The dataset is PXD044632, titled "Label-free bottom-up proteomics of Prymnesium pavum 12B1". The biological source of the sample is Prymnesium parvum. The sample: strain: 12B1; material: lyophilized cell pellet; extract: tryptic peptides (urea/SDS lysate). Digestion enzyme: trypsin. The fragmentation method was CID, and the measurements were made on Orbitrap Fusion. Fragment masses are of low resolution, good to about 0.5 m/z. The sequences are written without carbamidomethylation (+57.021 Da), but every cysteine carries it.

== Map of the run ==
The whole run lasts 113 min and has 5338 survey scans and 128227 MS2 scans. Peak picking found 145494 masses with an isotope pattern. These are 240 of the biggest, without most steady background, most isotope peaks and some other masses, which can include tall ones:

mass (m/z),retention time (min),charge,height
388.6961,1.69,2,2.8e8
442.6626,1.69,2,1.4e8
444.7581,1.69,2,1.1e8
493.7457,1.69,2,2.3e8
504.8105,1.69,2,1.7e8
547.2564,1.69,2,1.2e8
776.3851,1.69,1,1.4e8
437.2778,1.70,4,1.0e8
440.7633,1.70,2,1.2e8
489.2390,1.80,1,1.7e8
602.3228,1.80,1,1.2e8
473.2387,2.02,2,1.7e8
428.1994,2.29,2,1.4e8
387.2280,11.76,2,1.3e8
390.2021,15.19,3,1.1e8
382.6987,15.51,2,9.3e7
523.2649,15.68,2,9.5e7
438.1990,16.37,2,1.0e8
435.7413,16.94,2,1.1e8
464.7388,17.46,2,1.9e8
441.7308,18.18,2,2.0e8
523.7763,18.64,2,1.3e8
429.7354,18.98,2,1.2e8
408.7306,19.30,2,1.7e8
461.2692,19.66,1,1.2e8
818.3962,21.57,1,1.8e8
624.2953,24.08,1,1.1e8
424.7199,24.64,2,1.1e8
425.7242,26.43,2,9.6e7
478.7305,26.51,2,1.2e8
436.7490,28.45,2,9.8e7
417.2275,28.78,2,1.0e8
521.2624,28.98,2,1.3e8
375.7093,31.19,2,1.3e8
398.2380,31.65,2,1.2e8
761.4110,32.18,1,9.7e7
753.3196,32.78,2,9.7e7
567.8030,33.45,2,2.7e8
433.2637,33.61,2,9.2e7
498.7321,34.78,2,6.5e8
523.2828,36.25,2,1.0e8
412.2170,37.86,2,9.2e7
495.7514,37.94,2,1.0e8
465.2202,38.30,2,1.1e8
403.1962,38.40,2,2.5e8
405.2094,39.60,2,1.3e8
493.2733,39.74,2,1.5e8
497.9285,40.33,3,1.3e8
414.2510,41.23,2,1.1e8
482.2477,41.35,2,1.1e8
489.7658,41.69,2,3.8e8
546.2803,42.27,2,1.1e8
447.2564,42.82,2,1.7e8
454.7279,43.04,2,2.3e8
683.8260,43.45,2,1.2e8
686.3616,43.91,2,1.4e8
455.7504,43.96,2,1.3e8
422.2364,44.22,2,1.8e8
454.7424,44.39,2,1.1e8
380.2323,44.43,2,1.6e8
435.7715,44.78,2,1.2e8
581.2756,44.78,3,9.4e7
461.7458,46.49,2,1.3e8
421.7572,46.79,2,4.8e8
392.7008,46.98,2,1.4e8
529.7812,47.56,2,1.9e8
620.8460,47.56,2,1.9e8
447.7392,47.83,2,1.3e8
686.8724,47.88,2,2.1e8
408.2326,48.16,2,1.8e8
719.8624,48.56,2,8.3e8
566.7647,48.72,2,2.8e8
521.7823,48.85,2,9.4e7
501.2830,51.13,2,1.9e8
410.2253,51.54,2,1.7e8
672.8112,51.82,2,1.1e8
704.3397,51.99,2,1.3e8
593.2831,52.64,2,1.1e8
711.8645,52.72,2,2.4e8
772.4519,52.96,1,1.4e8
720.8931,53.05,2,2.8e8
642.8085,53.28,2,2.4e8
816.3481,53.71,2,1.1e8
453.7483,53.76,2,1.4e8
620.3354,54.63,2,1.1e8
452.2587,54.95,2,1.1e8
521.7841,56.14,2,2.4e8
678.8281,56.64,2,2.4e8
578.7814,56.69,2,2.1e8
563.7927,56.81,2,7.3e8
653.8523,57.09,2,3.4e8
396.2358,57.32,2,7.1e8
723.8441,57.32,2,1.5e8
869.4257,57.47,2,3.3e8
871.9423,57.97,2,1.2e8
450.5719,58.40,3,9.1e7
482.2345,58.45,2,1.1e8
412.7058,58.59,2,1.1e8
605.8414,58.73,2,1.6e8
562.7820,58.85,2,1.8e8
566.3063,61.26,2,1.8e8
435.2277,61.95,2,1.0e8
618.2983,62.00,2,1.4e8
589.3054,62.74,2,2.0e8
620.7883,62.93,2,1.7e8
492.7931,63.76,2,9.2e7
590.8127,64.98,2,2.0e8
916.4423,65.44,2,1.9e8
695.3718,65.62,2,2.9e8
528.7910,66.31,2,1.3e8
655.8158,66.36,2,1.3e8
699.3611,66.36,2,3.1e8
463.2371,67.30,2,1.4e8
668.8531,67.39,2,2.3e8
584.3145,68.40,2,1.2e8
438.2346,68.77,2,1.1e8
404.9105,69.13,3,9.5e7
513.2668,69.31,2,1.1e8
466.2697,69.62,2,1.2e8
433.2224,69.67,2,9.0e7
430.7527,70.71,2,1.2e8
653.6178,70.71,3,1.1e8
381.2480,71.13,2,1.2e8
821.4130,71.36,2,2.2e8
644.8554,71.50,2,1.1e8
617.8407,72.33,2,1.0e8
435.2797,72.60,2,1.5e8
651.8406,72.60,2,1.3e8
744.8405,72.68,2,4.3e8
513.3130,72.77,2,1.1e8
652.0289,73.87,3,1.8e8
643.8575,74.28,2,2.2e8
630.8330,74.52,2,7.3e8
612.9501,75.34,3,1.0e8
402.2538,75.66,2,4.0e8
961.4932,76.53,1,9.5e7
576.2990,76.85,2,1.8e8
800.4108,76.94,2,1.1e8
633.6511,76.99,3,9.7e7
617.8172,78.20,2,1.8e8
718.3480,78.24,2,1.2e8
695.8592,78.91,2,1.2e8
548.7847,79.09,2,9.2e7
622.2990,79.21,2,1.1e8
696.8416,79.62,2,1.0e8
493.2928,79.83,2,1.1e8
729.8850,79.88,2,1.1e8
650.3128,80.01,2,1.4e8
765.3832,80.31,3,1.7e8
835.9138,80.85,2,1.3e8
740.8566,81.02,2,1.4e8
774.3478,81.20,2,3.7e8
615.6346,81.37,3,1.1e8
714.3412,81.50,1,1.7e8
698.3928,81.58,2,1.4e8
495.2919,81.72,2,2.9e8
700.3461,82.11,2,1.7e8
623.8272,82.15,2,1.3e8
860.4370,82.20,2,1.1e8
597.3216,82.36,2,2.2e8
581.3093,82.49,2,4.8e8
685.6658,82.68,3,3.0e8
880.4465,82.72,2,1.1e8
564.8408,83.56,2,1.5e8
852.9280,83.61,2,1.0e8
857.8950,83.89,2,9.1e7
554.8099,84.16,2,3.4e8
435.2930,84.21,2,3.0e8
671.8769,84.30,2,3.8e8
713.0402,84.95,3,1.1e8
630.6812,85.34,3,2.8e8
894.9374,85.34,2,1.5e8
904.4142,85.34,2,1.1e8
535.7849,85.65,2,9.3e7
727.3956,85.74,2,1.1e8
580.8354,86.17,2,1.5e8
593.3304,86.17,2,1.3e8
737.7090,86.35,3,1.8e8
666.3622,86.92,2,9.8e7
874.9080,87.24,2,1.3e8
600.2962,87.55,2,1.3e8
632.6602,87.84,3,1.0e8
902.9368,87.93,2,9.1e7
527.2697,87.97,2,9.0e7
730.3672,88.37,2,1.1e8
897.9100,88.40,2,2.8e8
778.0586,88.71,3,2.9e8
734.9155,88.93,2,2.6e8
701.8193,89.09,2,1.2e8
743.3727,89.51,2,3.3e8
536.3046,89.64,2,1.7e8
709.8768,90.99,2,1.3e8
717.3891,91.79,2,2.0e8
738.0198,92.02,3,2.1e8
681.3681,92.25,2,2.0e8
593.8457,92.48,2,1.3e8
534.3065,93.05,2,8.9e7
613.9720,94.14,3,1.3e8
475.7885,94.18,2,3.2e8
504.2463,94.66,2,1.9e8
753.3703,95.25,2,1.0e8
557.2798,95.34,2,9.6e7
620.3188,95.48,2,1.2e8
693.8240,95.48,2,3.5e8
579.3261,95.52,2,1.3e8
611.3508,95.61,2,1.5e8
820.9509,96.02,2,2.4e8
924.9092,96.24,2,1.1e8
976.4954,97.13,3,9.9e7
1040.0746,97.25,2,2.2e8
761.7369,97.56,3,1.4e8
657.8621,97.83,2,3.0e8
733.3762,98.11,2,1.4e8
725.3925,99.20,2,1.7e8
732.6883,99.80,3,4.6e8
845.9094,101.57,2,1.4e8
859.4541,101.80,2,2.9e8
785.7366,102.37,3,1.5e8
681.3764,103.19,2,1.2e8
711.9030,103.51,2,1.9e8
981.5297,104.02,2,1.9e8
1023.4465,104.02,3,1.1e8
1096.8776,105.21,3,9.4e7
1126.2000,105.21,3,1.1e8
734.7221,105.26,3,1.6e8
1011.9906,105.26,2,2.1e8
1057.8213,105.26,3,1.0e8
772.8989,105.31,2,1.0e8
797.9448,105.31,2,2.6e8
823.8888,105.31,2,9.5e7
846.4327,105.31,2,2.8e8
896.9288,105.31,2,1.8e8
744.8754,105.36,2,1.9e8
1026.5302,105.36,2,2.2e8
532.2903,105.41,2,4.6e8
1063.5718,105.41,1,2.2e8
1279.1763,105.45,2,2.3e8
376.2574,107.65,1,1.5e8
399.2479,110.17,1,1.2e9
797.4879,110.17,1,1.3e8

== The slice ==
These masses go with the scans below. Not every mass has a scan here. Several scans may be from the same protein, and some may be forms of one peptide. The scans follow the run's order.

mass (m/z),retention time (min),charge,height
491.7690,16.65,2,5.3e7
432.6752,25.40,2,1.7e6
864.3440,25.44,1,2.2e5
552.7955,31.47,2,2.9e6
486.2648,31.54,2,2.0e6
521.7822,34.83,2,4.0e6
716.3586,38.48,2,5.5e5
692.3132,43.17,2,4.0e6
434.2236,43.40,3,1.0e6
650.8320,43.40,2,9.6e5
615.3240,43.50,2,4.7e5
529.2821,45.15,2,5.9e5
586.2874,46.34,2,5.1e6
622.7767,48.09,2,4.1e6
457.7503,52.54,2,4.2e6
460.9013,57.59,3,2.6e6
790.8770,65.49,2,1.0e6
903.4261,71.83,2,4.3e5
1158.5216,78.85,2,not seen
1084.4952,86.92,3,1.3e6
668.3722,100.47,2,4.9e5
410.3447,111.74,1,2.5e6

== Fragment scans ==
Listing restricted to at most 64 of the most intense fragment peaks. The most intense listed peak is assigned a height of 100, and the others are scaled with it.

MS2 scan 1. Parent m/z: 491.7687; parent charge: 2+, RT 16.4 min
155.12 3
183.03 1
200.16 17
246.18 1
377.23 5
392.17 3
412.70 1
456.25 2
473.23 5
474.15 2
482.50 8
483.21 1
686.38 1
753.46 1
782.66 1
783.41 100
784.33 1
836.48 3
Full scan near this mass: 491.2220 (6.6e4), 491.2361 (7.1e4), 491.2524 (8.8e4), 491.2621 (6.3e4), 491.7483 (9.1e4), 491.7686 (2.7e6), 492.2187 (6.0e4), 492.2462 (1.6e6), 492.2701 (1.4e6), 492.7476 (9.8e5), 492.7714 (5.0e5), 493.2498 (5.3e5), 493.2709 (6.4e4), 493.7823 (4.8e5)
Ranking: no peptide assigned

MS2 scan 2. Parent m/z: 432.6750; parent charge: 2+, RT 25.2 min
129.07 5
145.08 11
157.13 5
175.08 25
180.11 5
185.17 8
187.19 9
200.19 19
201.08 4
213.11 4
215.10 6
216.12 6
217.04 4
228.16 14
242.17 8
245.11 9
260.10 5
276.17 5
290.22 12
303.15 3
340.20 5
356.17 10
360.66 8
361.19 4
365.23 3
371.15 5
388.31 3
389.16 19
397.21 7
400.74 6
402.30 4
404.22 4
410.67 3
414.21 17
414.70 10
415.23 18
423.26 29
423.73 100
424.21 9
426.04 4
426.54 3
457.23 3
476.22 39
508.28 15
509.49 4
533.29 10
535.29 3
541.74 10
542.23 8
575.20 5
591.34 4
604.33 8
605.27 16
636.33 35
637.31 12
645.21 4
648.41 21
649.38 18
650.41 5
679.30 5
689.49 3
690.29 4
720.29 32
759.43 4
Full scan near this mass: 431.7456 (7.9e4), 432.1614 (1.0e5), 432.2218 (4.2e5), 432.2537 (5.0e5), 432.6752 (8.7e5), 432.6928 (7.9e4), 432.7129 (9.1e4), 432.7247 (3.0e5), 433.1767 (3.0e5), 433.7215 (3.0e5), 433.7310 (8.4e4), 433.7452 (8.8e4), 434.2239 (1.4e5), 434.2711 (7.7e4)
Ranking:
* GSDEWDR | 0.99
Source protein: Photosystem II reaction center Psb28 protein (AB1Y20_009557, A0AB34K109)
Interpreted peaks: y1 at 175.08 | y2 at 290.22 | y3 at 476.22 | y4 at 605.27 | y4++ at 303.15 | y5 at 720.29 | y5++ at 360.66 | y6++ at 404.22 | b2 at 145.08 | b3 at 260.10 | b4 at 389.16 | b5 at 575.20 | b6 at 690.29 | y1-H2O at 157.13 | b3-H2O at 242.17 | b4-H2O at 371.15 | p-H2O++ at 423.73

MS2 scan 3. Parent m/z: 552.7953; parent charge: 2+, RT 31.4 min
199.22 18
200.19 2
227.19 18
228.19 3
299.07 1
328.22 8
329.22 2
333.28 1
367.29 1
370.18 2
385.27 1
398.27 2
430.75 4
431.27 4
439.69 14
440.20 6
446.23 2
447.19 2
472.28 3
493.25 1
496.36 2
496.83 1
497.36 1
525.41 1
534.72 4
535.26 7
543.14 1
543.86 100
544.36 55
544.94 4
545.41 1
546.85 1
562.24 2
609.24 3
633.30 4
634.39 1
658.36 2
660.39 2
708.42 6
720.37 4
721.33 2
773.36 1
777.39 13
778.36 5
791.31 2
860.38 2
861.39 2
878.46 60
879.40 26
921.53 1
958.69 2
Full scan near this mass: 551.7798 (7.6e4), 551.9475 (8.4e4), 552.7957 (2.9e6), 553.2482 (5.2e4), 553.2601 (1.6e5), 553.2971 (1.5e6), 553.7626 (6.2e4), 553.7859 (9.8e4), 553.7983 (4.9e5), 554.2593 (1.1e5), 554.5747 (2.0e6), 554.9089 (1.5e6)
Ranking:
* LLTGSADNSVK | 0.99
Source protein: Eukaryotic translation initiation factor 3 subunit I (AB1Y20_000857, A0AB34KBL3)
Interpreted peaks: y5 at 562.24 | y6 at 633.30 | y7 at 720.37 | y8 at 777.39 | y9 at 878.46 | y9++ at 439.69 | b2 at 227.19 | b3 at 328.22 | b5 at 472.28 | y9-H2O++ at 430.75 | a2 at 199.22 | p-H2O++ at 543.86 | y6 isotope at 634.39 | y7 isotope at 721.33 | y8 isotope at 778.36 | y9 isotope at 879.40

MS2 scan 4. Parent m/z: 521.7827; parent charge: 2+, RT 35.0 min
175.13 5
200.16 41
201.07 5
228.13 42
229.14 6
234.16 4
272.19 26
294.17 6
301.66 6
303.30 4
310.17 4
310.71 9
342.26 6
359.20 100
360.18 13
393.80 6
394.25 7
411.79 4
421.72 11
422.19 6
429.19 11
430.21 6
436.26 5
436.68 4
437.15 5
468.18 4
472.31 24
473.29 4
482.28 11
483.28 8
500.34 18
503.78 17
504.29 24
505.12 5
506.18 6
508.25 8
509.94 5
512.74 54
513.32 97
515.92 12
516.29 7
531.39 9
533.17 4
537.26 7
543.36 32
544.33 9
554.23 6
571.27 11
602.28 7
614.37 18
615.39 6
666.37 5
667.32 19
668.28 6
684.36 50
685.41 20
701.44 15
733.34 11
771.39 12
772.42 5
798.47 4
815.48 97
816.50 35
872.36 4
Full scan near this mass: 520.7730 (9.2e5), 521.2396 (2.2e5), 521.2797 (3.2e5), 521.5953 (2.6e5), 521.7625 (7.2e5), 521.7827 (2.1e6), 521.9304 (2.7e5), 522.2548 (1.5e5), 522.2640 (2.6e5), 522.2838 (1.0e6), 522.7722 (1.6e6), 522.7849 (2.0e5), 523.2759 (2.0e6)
Ranking:
* NINSAAISPR | 0.99
Source protein: Eukaryotic translation initiation factor 3 subunit I (AB1Y20_000857, A0AB34KBL3)
Interpreted peaks: y1 at 175.13 | y2 at 272.19 | y3 at 359.20 | y4 at 472.31 | y5 at 543.36 | y6 at 614.37 | y7 at 701.44 | y8 at 815.48 | b2 at 228.13 | b4 at 429.19 | b5 at 500.34 | b6 at 571.27 | b7 at 684.36 | b8 at 771.39 | y8-NH3 at 798.47 | b5-H2O at 482.28 | b6-NH3 at 554.23 | b7-H2O at 666.37 | b7-NH3 at 667.32 | a2 at 200.16 | p-H2O++ at 512.74 | y3 isotope at 360.18 | y4 isotope at 473.29 | y5 isotope at 544.33 | y6 isotope at 615.39 | b7-NH3 isotope at 668.28 | b7 isotope at 685.41 | b8 isotope at 772.42 | y8 isotope at 816.50

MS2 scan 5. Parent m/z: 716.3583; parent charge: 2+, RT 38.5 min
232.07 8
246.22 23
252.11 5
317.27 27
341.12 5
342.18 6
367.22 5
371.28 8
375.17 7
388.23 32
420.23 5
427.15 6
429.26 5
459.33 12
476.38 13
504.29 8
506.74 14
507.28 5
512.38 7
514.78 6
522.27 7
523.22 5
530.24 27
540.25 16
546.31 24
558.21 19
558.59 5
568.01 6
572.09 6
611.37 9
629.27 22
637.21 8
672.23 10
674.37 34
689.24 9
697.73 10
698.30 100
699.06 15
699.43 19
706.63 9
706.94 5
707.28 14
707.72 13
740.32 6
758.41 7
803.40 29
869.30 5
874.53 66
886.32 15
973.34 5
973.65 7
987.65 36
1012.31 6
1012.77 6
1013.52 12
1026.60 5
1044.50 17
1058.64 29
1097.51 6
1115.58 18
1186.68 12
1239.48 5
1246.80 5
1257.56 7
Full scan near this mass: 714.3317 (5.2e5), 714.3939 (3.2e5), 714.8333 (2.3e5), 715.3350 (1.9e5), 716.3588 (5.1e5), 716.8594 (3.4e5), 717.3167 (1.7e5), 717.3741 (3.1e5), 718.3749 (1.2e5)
Ranking:
* ASSQALAEQSAAAAR | 0.99
Source protein: WW domain-containing protein (AB1Y20_023664, A0AB34JHR2)
Interpreted peaks: y3 at 317.27 | y4 at 388.23 | y5 at 459.33 | y6 at 546.31 | y7 at 674.37 | y8 at 803.40 | y9 at 874.53 | y10 at 987.65 | y11 at 1058.64 | y12 at 1186.68 | b6 at 558.21 | b7 at 629.27 | b8 at 758.41 | b10 at 973.65 | b11 at 1044.50 | b12 at 1115.58 | b14 at 1257.56 | y4-NH3 at 371.28 | b5-H2O at 427.15 | b6-H2O at 540.25 | b7-H2O at 611.37 | b8-H2O at 740.32 | b11-H2O at 1026.60 | b12-H2O at 1097.51 | y2 or b3 at 246.22 | a6 or y11++ at 530.24 | p-H2O++ at 707.28

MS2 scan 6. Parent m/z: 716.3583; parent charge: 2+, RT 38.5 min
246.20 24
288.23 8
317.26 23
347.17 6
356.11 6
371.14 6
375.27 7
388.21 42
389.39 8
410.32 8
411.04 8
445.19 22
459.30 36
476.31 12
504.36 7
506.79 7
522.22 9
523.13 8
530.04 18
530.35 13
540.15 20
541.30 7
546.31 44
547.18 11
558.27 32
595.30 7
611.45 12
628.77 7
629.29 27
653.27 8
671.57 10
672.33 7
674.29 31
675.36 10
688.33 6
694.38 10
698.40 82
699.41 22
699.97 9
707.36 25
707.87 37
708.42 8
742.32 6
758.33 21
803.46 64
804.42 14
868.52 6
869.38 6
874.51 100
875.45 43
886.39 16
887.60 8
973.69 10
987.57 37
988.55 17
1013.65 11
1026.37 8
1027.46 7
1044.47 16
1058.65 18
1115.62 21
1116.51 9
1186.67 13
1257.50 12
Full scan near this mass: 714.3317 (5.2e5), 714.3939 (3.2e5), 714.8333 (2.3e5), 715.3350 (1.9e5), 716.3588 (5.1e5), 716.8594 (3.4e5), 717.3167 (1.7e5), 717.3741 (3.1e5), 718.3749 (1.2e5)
Same precursor as scan 5 and at about the same time. Shared peaks include that scan's y5, y6, y7, y8, y9, y10, y11 and y12.
Ranking:
* ASSQALAEQSAAAAR | 0.99
Source protein: WW domain-containing protein (AB1Y20_023664, A0AB34JHR2)
Interpreted peaks: y3 at 317.26 | y4 at 388.21 | y5 at 459.30 | y6 at 546.31 | y7 at 674.29 | y8 at 803.46 | y9 at 874.51 | y10 at 987.57 | y11 at 1058.65 | y11++ at 530.04 | y12 at 1186.67 | b5 at 445.19 | b6 at 558.27 | b7 at 629.29 | b8 at 758.33 | b9 at 886.39 | b11 at 1044.47 | b12 at 1115.62 | b14 at 1257.50 | y4-NH3 at 371.14 | b4-H2O at 356.11 | b9-H2O at 868.52 | b9-NH3 at 869.38 | b11-H2O at 1026.37 | a6 at 530.35 | y2 or b3 at 246.20 | p-H2O++ at 707.36 | y4 isotope at 389.39 | y6 isotope at 547.18 | y7 isotope at 675.36 | y8 isotope at 804.42 | y9 isotope at 875.45 | y10 isotope at 988.55 | b12 isotope at 1116.51

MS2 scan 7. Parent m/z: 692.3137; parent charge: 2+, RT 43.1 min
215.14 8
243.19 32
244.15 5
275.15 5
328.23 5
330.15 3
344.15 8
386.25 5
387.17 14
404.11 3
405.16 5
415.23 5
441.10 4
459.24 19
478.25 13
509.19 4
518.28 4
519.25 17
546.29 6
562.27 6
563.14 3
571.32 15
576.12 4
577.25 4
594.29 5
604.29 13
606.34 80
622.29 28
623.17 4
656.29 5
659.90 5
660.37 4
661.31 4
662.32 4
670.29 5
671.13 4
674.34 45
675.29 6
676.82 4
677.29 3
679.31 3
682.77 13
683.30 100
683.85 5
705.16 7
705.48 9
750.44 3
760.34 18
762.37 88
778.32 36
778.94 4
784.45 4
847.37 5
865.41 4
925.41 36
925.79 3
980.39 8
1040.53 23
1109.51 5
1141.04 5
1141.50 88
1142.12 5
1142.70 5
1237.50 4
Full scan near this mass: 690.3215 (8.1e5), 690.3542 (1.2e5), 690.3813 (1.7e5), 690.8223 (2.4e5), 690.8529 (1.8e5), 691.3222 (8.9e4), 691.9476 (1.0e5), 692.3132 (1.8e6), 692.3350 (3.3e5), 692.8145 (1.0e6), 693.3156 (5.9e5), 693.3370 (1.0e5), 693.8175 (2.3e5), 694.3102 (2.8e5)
Ranking:
* LETDYGVSDEQK | 0.99
Source protein: SAM domain-containing protein (AB1Y20_010436, A0AB34IPP8)
Interpreted peaks: y2 at 275.15 | y3 at 404.11 | y4 at 519.25 | y5 at 606.34 | y6 at 705.48 | y7 at 762.37 | y8 at 925.41 | y9 at 1040.53 | y10 at 1141.50 | y10++ at 571.32 | b2 at 243.19 | b3 at 344.15 | b4 at 459.24 | b5 at 622.29 | b6 at 679.31 | b7 at 778.32 | b8 at 865.41 | b9 at 980.39 | b10 at 1109.51 | b11 at 1237.50 | y3-H2O at 386.25 | y3-NH3 at 387.17 | b5-H2O at 604.29 | b6-H2O at 661.31 | b7-H2O at 760.34 | b8-H2O at 847.37 | a2 at 215.14 | a5 at 594.29 | p-H2O++ at 683.30 | b5 isotope at 623.17

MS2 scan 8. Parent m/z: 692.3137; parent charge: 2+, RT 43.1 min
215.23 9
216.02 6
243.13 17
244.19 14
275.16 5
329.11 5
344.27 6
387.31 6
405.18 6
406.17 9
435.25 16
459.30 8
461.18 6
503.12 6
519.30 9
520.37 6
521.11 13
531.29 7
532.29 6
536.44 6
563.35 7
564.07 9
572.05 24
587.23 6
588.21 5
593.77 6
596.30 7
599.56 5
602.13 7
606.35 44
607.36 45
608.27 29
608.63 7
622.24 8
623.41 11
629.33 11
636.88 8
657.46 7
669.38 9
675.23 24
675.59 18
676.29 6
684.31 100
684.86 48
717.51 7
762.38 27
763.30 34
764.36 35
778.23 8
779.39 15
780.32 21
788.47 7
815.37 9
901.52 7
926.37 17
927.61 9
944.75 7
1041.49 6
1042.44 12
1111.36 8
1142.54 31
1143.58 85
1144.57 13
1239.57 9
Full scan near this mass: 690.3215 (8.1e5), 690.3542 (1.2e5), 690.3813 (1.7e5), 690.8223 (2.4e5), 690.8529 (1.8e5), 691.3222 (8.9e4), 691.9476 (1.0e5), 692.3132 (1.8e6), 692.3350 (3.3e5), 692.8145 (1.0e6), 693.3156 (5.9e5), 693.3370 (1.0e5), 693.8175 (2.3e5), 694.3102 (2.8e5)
Same precursor as scan 7 and at about the same time. The peaks in common include scan 7's b3, b4, b5, b7, y2, y4, y5 and y7.
Ranking:
* LETDYGVSDEQK | 0.90
Source protein: SAM domain-containing protein (AB1Y20_010436, A0AB34IPP8)
Interpreted peaks: y2 at 275.16 | y4 at 519.30 | y5 at 606.35 | y7 at 762.38 | y9++ at 521.11 | b2 at 243.13 | b3 at 344.27 | b4 at 459.30 | b5 at 622.24 | b7 at 778.23 | y3-NH3 at 387.31 | a2 at 215.23

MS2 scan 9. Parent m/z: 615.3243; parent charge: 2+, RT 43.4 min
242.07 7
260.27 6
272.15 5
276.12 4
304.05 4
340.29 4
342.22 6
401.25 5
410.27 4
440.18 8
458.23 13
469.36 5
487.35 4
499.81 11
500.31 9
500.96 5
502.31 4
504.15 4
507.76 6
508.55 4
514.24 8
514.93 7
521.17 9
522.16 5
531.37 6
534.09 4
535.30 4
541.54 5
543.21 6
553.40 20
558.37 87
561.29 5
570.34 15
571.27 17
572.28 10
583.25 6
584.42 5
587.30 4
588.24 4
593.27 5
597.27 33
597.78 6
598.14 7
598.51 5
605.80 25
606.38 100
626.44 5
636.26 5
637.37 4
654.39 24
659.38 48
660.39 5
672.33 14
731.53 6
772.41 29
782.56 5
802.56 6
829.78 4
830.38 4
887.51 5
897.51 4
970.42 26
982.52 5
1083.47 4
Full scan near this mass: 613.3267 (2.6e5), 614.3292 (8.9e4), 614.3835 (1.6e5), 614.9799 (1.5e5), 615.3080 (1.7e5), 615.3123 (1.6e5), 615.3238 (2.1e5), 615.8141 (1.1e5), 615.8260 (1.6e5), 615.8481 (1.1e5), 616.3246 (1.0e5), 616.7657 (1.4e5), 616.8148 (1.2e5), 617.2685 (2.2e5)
Ranking:
* IGTGELTPANTR | 0.90
Source protein: U3 small nucleolar ribonucleoprotein protein MPP10 (AB1Y20_003332, A0AB34JBK6)
Interpreted peaks: y2 at 276.12 | y5 at 558.37 | y6 at 659.38 | y7 at 772.41 | b3 at 272.15 | b5 at 458.23 | b6 at 571.27 | b7 at 672.33 | y10-H2O++ at 521.17 | b5-H2O at 440.18 | b6-H2O at 553.40 | b7-H2O at 654.39 | p-H2O++ at 606.38 | y6 isotope at 660.39

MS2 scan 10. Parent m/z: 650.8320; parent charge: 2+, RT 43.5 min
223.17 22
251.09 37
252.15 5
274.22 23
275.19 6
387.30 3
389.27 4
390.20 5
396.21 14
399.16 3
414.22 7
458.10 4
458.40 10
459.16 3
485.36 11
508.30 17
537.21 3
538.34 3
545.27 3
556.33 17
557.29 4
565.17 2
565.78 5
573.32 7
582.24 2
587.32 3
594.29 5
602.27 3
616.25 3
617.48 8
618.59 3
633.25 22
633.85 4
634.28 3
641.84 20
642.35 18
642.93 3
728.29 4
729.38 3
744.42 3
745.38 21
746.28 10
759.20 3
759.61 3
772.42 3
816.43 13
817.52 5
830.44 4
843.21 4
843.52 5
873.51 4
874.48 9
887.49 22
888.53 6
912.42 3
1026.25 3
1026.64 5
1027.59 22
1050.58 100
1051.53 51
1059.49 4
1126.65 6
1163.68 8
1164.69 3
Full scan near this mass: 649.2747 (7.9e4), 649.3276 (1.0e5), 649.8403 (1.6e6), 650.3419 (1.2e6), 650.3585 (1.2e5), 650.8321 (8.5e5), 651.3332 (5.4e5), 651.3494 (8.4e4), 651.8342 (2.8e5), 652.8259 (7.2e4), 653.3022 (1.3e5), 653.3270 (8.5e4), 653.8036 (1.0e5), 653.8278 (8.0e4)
Ranking:
* HIYAAGDDAVIR | 0.99
Source protein: Eukaryotic translation initiation factor 3 subunit I (AB1Y20_000857, A0AB34KBL3)
Interpreted peaks: y3 at 387.30 | y4 at 458.40 | y5 at 573.32 | y7 at 745.38 | y8 at 816.43 | y9 at 887.49 | y10 at 1050.58 | y11 at 1163.68 | b2 at 251.09 | b3 at 414.22 | b4 at 485.36 | b5 at 556.33 | b8 at 843.52 | b11 at 1126.65 | b3-H2O at 396.21 | a2 at 223.17 | p-H2O++ at 641.84 | b5 isotope at 557.29 | y7 isotope at 746.28 | y8 isotope at 817.52 | y9 isotope at 888.53 | y10 isotope at 1051.53 | y11 isotope at 1164.69

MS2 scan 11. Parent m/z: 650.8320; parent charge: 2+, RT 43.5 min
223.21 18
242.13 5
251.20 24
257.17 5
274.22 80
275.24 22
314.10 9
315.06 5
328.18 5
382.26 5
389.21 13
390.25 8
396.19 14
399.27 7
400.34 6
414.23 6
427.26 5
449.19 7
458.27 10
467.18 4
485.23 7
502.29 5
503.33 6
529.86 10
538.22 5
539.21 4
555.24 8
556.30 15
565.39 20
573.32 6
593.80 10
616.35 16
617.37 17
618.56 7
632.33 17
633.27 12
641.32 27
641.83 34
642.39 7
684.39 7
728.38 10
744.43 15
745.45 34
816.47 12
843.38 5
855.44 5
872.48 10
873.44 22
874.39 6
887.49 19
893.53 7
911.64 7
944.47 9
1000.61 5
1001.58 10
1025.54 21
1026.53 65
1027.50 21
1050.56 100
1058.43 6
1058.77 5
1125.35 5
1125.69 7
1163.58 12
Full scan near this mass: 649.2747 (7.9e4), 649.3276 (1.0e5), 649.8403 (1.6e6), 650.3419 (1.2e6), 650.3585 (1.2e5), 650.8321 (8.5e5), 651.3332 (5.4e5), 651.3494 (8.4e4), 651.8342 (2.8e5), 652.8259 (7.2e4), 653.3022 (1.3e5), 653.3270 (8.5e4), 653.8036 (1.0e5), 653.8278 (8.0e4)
The same precursor as scan 10 and at about the same time. Shared peaks include that scan's b8, y4, y5, y7, y8, y9, y10 and y11.
Ranking:
* HIYAAGDDAVIR | 0.99
Source protein: Eukaryotic translation initiation factor 3 subunit I (AB1Y20_000857, A0AB34KBL3)
Interpreted peaks: y4 at 458.27 | y5 at 573.32 | y7 at 745.45 | y8 at 816.47 | y9 at 887.49 | y10 at 1050.56 | y11 at 1163.58 | b2 at 251.20 | b3 at 414.23 | b4 at 485.23 | b5 at 556.30 | b7 at 728.38 | b8 at 843.38 | b3-H2O at 396.19 | b4-H2O at 467.18 | b5-H2O at 538.22 | a2 at 223.21 | p-H2O++ at 641.83

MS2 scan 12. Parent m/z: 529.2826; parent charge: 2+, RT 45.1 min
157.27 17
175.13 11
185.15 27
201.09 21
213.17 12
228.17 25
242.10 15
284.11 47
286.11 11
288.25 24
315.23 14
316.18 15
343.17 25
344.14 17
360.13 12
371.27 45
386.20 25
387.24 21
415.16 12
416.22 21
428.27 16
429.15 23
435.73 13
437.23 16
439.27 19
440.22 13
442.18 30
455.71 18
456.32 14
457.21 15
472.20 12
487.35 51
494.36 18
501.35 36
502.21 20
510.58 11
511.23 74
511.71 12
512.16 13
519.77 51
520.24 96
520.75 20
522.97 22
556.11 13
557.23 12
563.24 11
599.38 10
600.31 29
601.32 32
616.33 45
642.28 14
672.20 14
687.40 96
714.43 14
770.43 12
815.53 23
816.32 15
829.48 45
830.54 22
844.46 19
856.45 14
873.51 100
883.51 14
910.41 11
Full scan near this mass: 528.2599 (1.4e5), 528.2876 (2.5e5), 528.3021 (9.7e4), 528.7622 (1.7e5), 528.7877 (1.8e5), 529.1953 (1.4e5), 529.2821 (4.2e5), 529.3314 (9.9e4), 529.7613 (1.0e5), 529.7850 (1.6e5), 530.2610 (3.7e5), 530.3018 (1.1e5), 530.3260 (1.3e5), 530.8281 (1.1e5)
Ranking:
* ALGEAEAQLR | 0.99
Source protein: WW domain-containing protein (AB1Y20_023664, A0AB34JHR2)
Interpreted peaks: y1 at 175.13 | y2 at 288.25 | y3 at 416.22 | y4 at 487.35 | y5 at 616.33 | y6 at 687.40 | y8 at 873.51 | y8++ at 437.23 | b2 at 185.15 | b3 at 242.10 | b4 at 371.27 | b5 at 442.18 | b7 at 642.28 | b8 at 770.43 | b9 at 883.51 | y5-NH3 at 599.38 | y8-NH3 at 856.45 | a4 at 343.17 | p-H2O++ at 520.24

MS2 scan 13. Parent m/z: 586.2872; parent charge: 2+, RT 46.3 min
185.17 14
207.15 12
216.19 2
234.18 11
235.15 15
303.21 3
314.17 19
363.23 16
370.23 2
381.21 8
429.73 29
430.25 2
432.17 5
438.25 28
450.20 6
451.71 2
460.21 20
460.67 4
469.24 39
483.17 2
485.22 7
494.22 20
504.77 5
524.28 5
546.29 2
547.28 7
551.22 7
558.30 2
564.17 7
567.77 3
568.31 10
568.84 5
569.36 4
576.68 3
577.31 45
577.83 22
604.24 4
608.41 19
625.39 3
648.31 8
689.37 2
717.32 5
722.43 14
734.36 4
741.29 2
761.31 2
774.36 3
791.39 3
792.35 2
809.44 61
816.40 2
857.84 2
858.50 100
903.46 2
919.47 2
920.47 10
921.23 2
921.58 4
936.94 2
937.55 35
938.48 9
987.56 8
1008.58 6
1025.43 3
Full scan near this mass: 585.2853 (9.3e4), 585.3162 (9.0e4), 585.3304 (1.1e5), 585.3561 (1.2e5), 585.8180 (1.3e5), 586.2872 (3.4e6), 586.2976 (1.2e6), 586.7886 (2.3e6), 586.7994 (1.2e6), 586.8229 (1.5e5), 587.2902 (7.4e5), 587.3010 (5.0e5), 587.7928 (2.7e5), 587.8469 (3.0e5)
Ranking:
* YAQSNGLGFSK | 0.99
Source protein: Photosystem II reaction center Psb28 protein (AB1Y20_009557, A0AB34K109)
Interpreted peaks: y2 at 234.18 | y3 at 381.21 | y4 at 438.25 | y6 at 608.41 | y7 at 722.43 | y8 at 809.44 | y9 at 937.55 | y9++ at 469.24 | y10++ at 504.77 | b2 at 235.15 | b3 at 363.23 | b4 at 450.20 | b5 at 564.17 | b7 at 734.36 | b8 at 791.39 | b9 at 938.48 | b10 at 1025.43 | y2-H2O at 216.19 | y9-H2O at 919.47 | b4-H2O at 432.17 | b5-H2O at 546.29 | b5-NH3 at 547.28 | b6-NH3 at 604.24 | b7-NH3 at 717.32 | b8-NH3 at 774.36 | a2 at 207.15 | b9-H2O or y9-NH3 at 920.47 | p-H2O++ at 577.31

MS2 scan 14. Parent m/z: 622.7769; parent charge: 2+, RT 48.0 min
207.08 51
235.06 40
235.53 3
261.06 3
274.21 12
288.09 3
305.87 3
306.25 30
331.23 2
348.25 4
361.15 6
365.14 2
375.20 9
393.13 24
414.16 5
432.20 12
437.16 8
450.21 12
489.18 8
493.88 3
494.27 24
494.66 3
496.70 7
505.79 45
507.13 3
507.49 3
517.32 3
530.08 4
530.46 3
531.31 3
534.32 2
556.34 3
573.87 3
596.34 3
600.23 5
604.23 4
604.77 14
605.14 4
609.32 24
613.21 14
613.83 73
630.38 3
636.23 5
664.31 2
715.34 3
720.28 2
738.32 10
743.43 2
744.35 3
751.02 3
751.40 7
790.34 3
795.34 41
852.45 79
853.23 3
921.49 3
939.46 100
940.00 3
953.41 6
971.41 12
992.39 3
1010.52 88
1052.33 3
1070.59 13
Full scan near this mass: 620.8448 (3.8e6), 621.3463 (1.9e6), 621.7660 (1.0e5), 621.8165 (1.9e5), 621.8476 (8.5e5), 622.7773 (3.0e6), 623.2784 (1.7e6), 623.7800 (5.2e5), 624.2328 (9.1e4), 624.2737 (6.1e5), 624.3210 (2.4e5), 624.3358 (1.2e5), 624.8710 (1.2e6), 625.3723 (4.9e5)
Ranking:
* SFASGGEDGYVR | 0.99
Source protein: Eukaryotic translation initiation factor 3 subunit I (AB1Y20_000857, A0AB34KBL3)
Interpreted peaks: y2 at 274.21 | y3 at 437.16 | y4 at 494.27 | y5 at 609.32 | y6 at 738.32 | y7 at 795.34 | y8 at 852.45 | y9 at 939.46 | y10 at 1010.52 | y10++ at 505.79 | b2 at 235.06 | b3 at 306.25 | b4 at 393.13 | b5 at 450.21 | b7 at 636.23 | b8 at 751.40 | b10 at 971.41 | b11 at 1070.59 | y6-H2O at 720.28 | y9-H2O at 921.49 | y10-H2O at 992.39 | b3-H2O at 288.09 | b4-H2O at 375.20 | b5-H2O at 432.20 | b6-H2O at 489.18 | b9-H2O at 790.34 | b10-H2O at 953.41 | a2 at 207.08 | a4 at 365.14 | p-H2O++ at 613.83

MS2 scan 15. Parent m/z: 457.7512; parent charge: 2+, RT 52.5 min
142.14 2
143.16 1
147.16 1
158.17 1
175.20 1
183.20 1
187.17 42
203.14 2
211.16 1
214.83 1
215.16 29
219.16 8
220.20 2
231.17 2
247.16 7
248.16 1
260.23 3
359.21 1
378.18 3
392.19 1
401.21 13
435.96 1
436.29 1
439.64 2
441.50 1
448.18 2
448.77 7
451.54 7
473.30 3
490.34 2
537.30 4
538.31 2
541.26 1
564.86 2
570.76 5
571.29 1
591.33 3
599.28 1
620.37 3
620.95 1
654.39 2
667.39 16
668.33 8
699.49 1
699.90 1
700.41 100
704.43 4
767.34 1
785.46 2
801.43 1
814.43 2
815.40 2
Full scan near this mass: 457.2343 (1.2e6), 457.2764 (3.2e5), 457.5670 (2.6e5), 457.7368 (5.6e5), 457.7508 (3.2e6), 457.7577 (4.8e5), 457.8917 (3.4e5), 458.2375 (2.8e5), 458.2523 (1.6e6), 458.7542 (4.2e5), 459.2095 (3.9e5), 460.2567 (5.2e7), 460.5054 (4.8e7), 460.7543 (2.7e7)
Ranking:
* TIYYNLK | 0.95
Source protein: SAM domain-containing protein (AB1Y20_010436, A0AB34IPP8)
Interpreted peaks: y2 at 260.23 | y4 at 537.30 | y5 at 700.41 | b2 at 215.16 | b3 at 378.18 | a2 at 187.17 | p-H2O++ at 448.77

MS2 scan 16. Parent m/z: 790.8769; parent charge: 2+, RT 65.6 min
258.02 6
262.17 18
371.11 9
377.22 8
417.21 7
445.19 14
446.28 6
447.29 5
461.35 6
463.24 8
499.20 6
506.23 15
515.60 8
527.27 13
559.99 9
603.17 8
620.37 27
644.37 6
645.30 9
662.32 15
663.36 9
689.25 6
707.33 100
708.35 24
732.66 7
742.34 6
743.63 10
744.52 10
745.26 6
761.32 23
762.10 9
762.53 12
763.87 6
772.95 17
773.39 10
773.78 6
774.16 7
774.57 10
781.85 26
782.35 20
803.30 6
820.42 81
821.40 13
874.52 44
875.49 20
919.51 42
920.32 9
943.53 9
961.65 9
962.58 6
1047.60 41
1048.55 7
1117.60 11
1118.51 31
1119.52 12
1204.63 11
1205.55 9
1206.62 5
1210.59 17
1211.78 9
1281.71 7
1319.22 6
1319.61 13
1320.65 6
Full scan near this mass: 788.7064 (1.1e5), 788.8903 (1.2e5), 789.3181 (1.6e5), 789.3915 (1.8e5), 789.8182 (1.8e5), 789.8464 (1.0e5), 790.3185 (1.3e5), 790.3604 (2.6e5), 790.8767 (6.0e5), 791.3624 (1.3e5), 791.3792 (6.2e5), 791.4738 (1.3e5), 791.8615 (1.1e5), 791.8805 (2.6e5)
Ranking:
* LGEAYQVISNEDSR | 0.99
Source protein: J domain-containing protein (AB1Y20_023308, A0AB34JDM2)
Interpreted peaks: y2 at 262.17 | y3 at 377.22 | y4 at 506.23 | y5 at 620.37 | y6 at 707.33 | y7 at 820.42 | y8 at 919.51 | y9 at 1047.60 | y10 at 1210.59 | y11 at 1281.71 | b4 at 371.11 | b6 at 662.32 | b7 at 761.32 | b8 at 874.52 | b9 at 961.65 | b11 at 1204.63 | b12 at 1319.61 | y6-H2O at 689.25 | y7-NH3 at 803.30 | b6-H2O at 644.37 | b6-NH3 at 645.30 | b9-H2O at 943.53 | p-H2O++ at 781.85 | y6 isotope at 708.35 | y7 isotope at 821.40 | b8 isotope at 875.49 | y8 isotope at 920.32 | b9 isotope at 962.58 | y9 isotope at 1048.55 | b11 isotope at 1205.55 | y10 isotope at 1211.78 | b12 isotope at 1320.65

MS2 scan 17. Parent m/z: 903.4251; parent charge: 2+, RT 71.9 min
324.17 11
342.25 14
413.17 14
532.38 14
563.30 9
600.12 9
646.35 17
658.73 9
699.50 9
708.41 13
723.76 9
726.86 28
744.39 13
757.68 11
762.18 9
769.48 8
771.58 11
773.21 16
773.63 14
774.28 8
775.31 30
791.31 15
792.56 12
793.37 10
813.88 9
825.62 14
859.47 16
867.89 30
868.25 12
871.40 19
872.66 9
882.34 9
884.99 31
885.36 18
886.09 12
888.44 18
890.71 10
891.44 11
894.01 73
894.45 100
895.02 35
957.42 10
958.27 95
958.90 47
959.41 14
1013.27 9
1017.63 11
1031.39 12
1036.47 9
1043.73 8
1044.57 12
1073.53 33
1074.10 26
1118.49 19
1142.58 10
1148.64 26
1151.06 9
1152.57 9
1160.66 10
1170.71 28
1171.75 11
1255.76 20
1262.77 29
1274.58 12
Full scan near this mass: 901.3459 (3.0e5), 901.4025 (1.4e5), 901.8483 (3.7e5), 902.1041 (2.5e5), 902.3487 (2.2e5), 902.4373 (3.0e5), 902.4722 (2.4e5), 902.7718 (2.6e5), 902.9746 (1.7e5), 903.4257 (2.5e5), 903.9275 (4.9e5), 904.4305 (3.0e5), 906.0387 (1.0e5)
Ranking:
* ADTSAELTELENGQTAR | 0.90
Source protein: U3 small nucleolar ribonucleoprotein protein MPP10 (AB1Y20_003332, A0AB34JBK6)
Interpreted peaks: y5 at 532.38 | y6 at 646.35 | y7 at 775.31 | y8 at 888.44 | y9 at 1017.63 | y10 at 1118.49 | y16++ at 867.89 | b10 at 1031.39 | b11 at 1160.66 | b12 at 1274.58 | y8-NH3 at 871.40 | b11-H2O at 1142.58 | p-H2O++ at 894.45

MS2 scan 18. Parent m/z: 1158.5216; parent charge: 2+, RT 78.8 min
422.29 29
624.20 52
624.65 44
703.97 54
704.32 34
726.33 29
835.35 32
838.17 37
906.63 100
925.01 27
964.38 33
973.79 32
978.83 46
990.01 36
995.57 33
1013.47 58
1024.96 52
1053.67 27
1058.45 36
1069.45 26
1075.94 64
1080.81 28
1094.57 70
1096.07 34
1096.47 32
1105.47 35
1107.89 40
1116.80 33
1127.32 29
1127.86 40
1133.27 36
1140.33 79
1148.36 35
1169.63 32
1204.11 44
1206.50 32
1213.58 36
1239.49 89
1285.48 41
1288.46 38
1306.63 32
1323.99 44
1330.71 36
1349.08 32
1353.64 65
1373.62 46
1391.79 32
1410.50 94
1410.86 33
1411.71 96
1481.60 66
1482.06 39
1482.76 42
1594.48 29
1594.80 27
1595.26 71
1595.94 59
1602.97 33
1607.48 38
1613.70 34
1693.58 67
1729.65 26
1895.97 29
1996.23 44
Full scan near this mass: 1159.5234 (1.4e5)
Ranking:
* SDCPYVIAGGGQDAMAVTTTSSK | 0.90
Source protein: Eukaryotic translation initiation factor 3 subunit I (AB1Y20_000857, A0AB34KBL3)
Interpreted peaks: y4 at 422.29 | y6 at 624.20 | y12 at 1239.49 | y14 at 1353.64 | y15 at 1410.50 | y16 at 1481.60 | y17 at 1594.48 | y18 at 1693.58 | b7 at 835.35 | b6-H2O at 704.32

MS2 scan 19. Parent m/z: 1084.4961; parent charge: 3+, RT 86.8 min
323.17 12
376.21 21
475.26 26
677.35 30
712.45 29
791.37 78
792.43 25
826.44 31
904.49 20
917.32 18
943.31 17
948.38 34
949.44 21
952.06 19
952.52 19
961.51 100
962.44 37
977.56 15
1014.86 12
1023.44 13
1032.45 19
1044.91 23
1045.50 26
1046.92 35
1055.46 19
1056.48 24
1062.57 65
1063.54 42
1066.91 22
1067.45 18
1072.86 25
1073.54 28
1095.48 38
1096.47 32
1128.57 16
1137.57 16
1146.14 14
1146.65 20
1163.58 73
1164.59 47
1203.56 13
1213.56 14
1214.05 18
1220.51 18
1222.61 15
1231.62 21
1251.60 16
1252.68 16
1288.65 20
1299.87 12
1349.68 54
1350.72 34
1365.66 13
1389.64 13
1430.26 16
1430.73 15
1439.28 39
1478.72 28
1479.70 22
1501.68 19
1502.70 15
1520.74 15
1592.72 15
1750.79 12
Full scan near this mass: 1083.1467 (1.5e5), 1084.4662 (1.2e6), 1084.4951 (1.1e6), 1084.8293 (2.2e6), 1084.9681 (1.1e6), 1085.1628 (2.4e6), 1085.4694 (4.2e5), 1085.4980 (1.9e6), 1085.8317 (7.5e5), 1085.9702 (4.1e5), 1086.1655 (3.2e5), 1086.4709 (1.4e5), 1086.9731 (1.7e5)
Ranking:
* NPPKPYEPQTFSDGTNEWTTGLNSDVGGSR | 0.99
Source protein: SAM domain-containing protein (AB1Y20_010436, A0AB34IPP8)
Interpreted peaks: y4 at 376.21 | y5 at 475.26 | y7 at 677.35 | y8 at 791.37 | y9 at 904.49 | y10 at 961.51 | y11 at 1062.57 | y12 at 1163.58 | y13 at 1349.68 | y14 at 1478.72 | y15 at 1592.72 | y17 at 1750.79 | y23++ at 1213.56 | y28++ at 1520.74 | y29+++ at 1046.92 | b7 at 826.44 | b13 at 1501.68 | b17++ at 952.06 | b18++ at 1044.91 | b19++ at 1095.48 | b20++ at 1146.14 | y8 isotope at 792.43 | y10 isotope at 962.44 | y11 isotope at 1063.54 | y12 isotope at 1164.59 | y13 isotope at 1350.72 | y14 isotope at 1479.70 | b13 isotope at 1502.70

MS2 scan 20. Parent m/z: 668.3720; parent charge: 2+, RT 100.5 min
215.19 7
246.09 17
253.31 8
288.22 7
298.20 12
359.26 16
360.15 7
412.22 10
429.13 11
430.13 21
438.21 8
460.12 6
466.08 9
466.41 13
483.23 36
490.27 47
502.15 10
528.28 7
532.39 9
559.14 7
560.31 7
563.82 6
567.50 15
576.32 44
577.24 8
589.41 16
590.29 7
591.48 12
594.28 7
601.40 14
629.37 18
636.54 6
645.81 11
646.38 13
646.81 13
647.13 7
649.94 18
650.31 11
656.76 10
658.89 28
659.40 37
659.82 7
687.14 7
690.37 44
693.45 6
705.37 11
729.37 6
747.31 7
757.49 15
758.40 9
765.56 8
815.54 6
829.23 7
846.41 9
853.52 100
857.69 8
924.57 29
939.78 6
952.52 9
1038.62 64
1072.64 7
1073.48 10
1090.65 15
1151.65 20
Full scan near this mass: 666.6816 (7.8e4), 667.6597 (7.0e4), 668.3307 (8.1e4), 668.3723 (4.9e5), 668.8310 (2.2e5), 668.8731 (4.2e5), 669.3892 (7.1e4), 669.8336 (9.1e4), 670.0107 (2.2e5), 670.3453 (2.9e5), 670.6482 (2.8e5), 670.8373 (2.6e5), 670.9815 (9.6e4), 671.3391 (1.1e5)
Ranking:
* ALLNAYTVMLAR | 0.99
Source protein: Uncharacterized protein (AB1Y20_005519, A0AB34J7G5)
Interpreted peaks: y2 at 246.09 | y3 at 359.26 | y4 at 490.27 | y5 at 589.41 | y6 at 690.37 | y7 at 853.52 | y8 at 924.57 | y9 at 1038.62 | y10 at 1151.65 | y10++ at 576.32 | b3 at 298.20 | b4 at 412.22 | b5 at 483.23 | b6 at 646.38 | b7 at 747.31 | b8 at 846.41 | b10 at 1090.65 | y10-H2O++ at 567.50 | b5-NH3 at 466.41 | b6-NH3 at 629.37 | b7-H2O at 729.37 | b10-H2O at 1072.64 | p-H2O++ at 659.40 | y5 isotope at 590.29

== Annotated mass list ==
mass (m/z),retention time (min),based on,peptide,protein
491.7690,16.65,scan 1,unknown,-
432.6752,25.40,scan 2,GSDEWDR,Photosystem II reaction center Psb28 protein (A0AB34K109)
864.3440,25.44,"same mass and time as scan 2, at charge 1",GSDEWDR,Photosystem II reaction center Psb28 protein (A0AB34K109)
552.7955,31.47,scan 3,LLTGSADNSVK,Eukaryotic translation initiation factor 3 subunit I (A0AB34KBL3)
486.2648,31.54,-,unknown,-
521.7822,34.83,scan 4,NINSAAISPR,Eukaryotic translation initiation factor 3 subunit I (A0AB34KBL3)
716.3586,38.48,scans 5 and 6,ASSQALAEQSAAAAR,WW domain-containing protein (A0AB34JHR2)
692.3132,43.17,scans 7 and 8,LETDYGVSDEQK,SAM domain-containing protein (A0AB34IPP8)
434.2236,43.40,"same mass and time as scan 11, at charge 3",HIYAAGDDAVIR,Eukaryotic translation initiation factor 3 subunit I (A0AB34KBL3)
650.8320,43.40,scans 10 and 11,HIYAAGDDAVIR,Eukaryotic translation initiation factor 3 subunit I (A0AB34KBL3)
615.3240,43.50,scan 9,IGTGELTPANTR,U3 small nucleolar ribonucleoprotein protein MPP10 (A0AB34JBK6)
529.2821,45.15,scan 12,ALGEAEAQLR,WW domain-containing protein (A0AB34JHR2)
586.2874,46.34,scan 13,YAQSNGLGFSK,Photosystem II reaction center Psb28 protein (A0AB34K109)
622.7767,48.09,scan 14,SFASGGEDGYVR,Eukaryotic translation initiation factor 3 subunit I (A0AB34KBL3)
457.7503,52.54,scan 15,TIYYNLK,SAM domain-containing protein (A0AB34IPP8)
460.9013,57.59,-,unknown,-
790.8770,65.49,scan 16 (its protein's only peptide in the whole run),LGEAYQVISNEDSR,J domain-containing protein (A0AB34JDM2) (rests on one peptide)
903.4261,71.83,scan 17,ADTSAELTELENGQTAR,U3 small nucleolar ribonucleoprotein protein MPP10 (A0AB34JBK6)
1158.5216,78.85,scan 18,SDCPYVIAGGGQDAMAVTTTSSK,Eukaryotic translation initiation factor 3 subunit I (A0AB34KBL3)
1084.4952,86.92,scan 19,NPPKPYEPQTFSDGTNEWTTGLNSDVGGSR,SAM domain-containing protein (A0AB34IPP8)
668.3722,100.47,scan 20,ALLNAYTVMLAR,Uncharacterized protein (A0AB34J7G5)
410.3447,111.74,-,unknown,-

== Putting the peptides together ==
- Scans 2 and 13: 2 peptides of Photosystem II reaction center Psb28 protein (AB1Y20_009557, A0AB34K109). These scans cover residues 154-160 and 168-178 of its 179 residues.
- Scans 3, 4, 10, 11, 14 and 18: 5 peptides of Eukaryotic translation initiation factor 3 subunit I (AB1Y20_000857, A0AB34KBL3). These scans cover residues 102-112, 196-207, 268-300 and 338-349 of its 370 residues.
- Scans 5, 6 and 12: 2 peptides of WW domain-containing protein (AB1Y20_023664, A0AB34JHR2). These scans cover residues 466-480 and 586-595 of its 881 residues.
- Scans 7, 8, 15 and 19: 3 peptides of SAM domain-containing protein (AB1Y20_010436, A0AB34IPP8). These scans cover residues 100-111, 114-120 and 175-204 of its 234 residues.
- Scans 9 and 17: 2 peptides of U3 small nucleolar ribonucleoprotein protein MPP10 (AB1Y20_003332, A0AB34JBK6). These scans cover residues 93-109 and 568-579 of its 623 residues.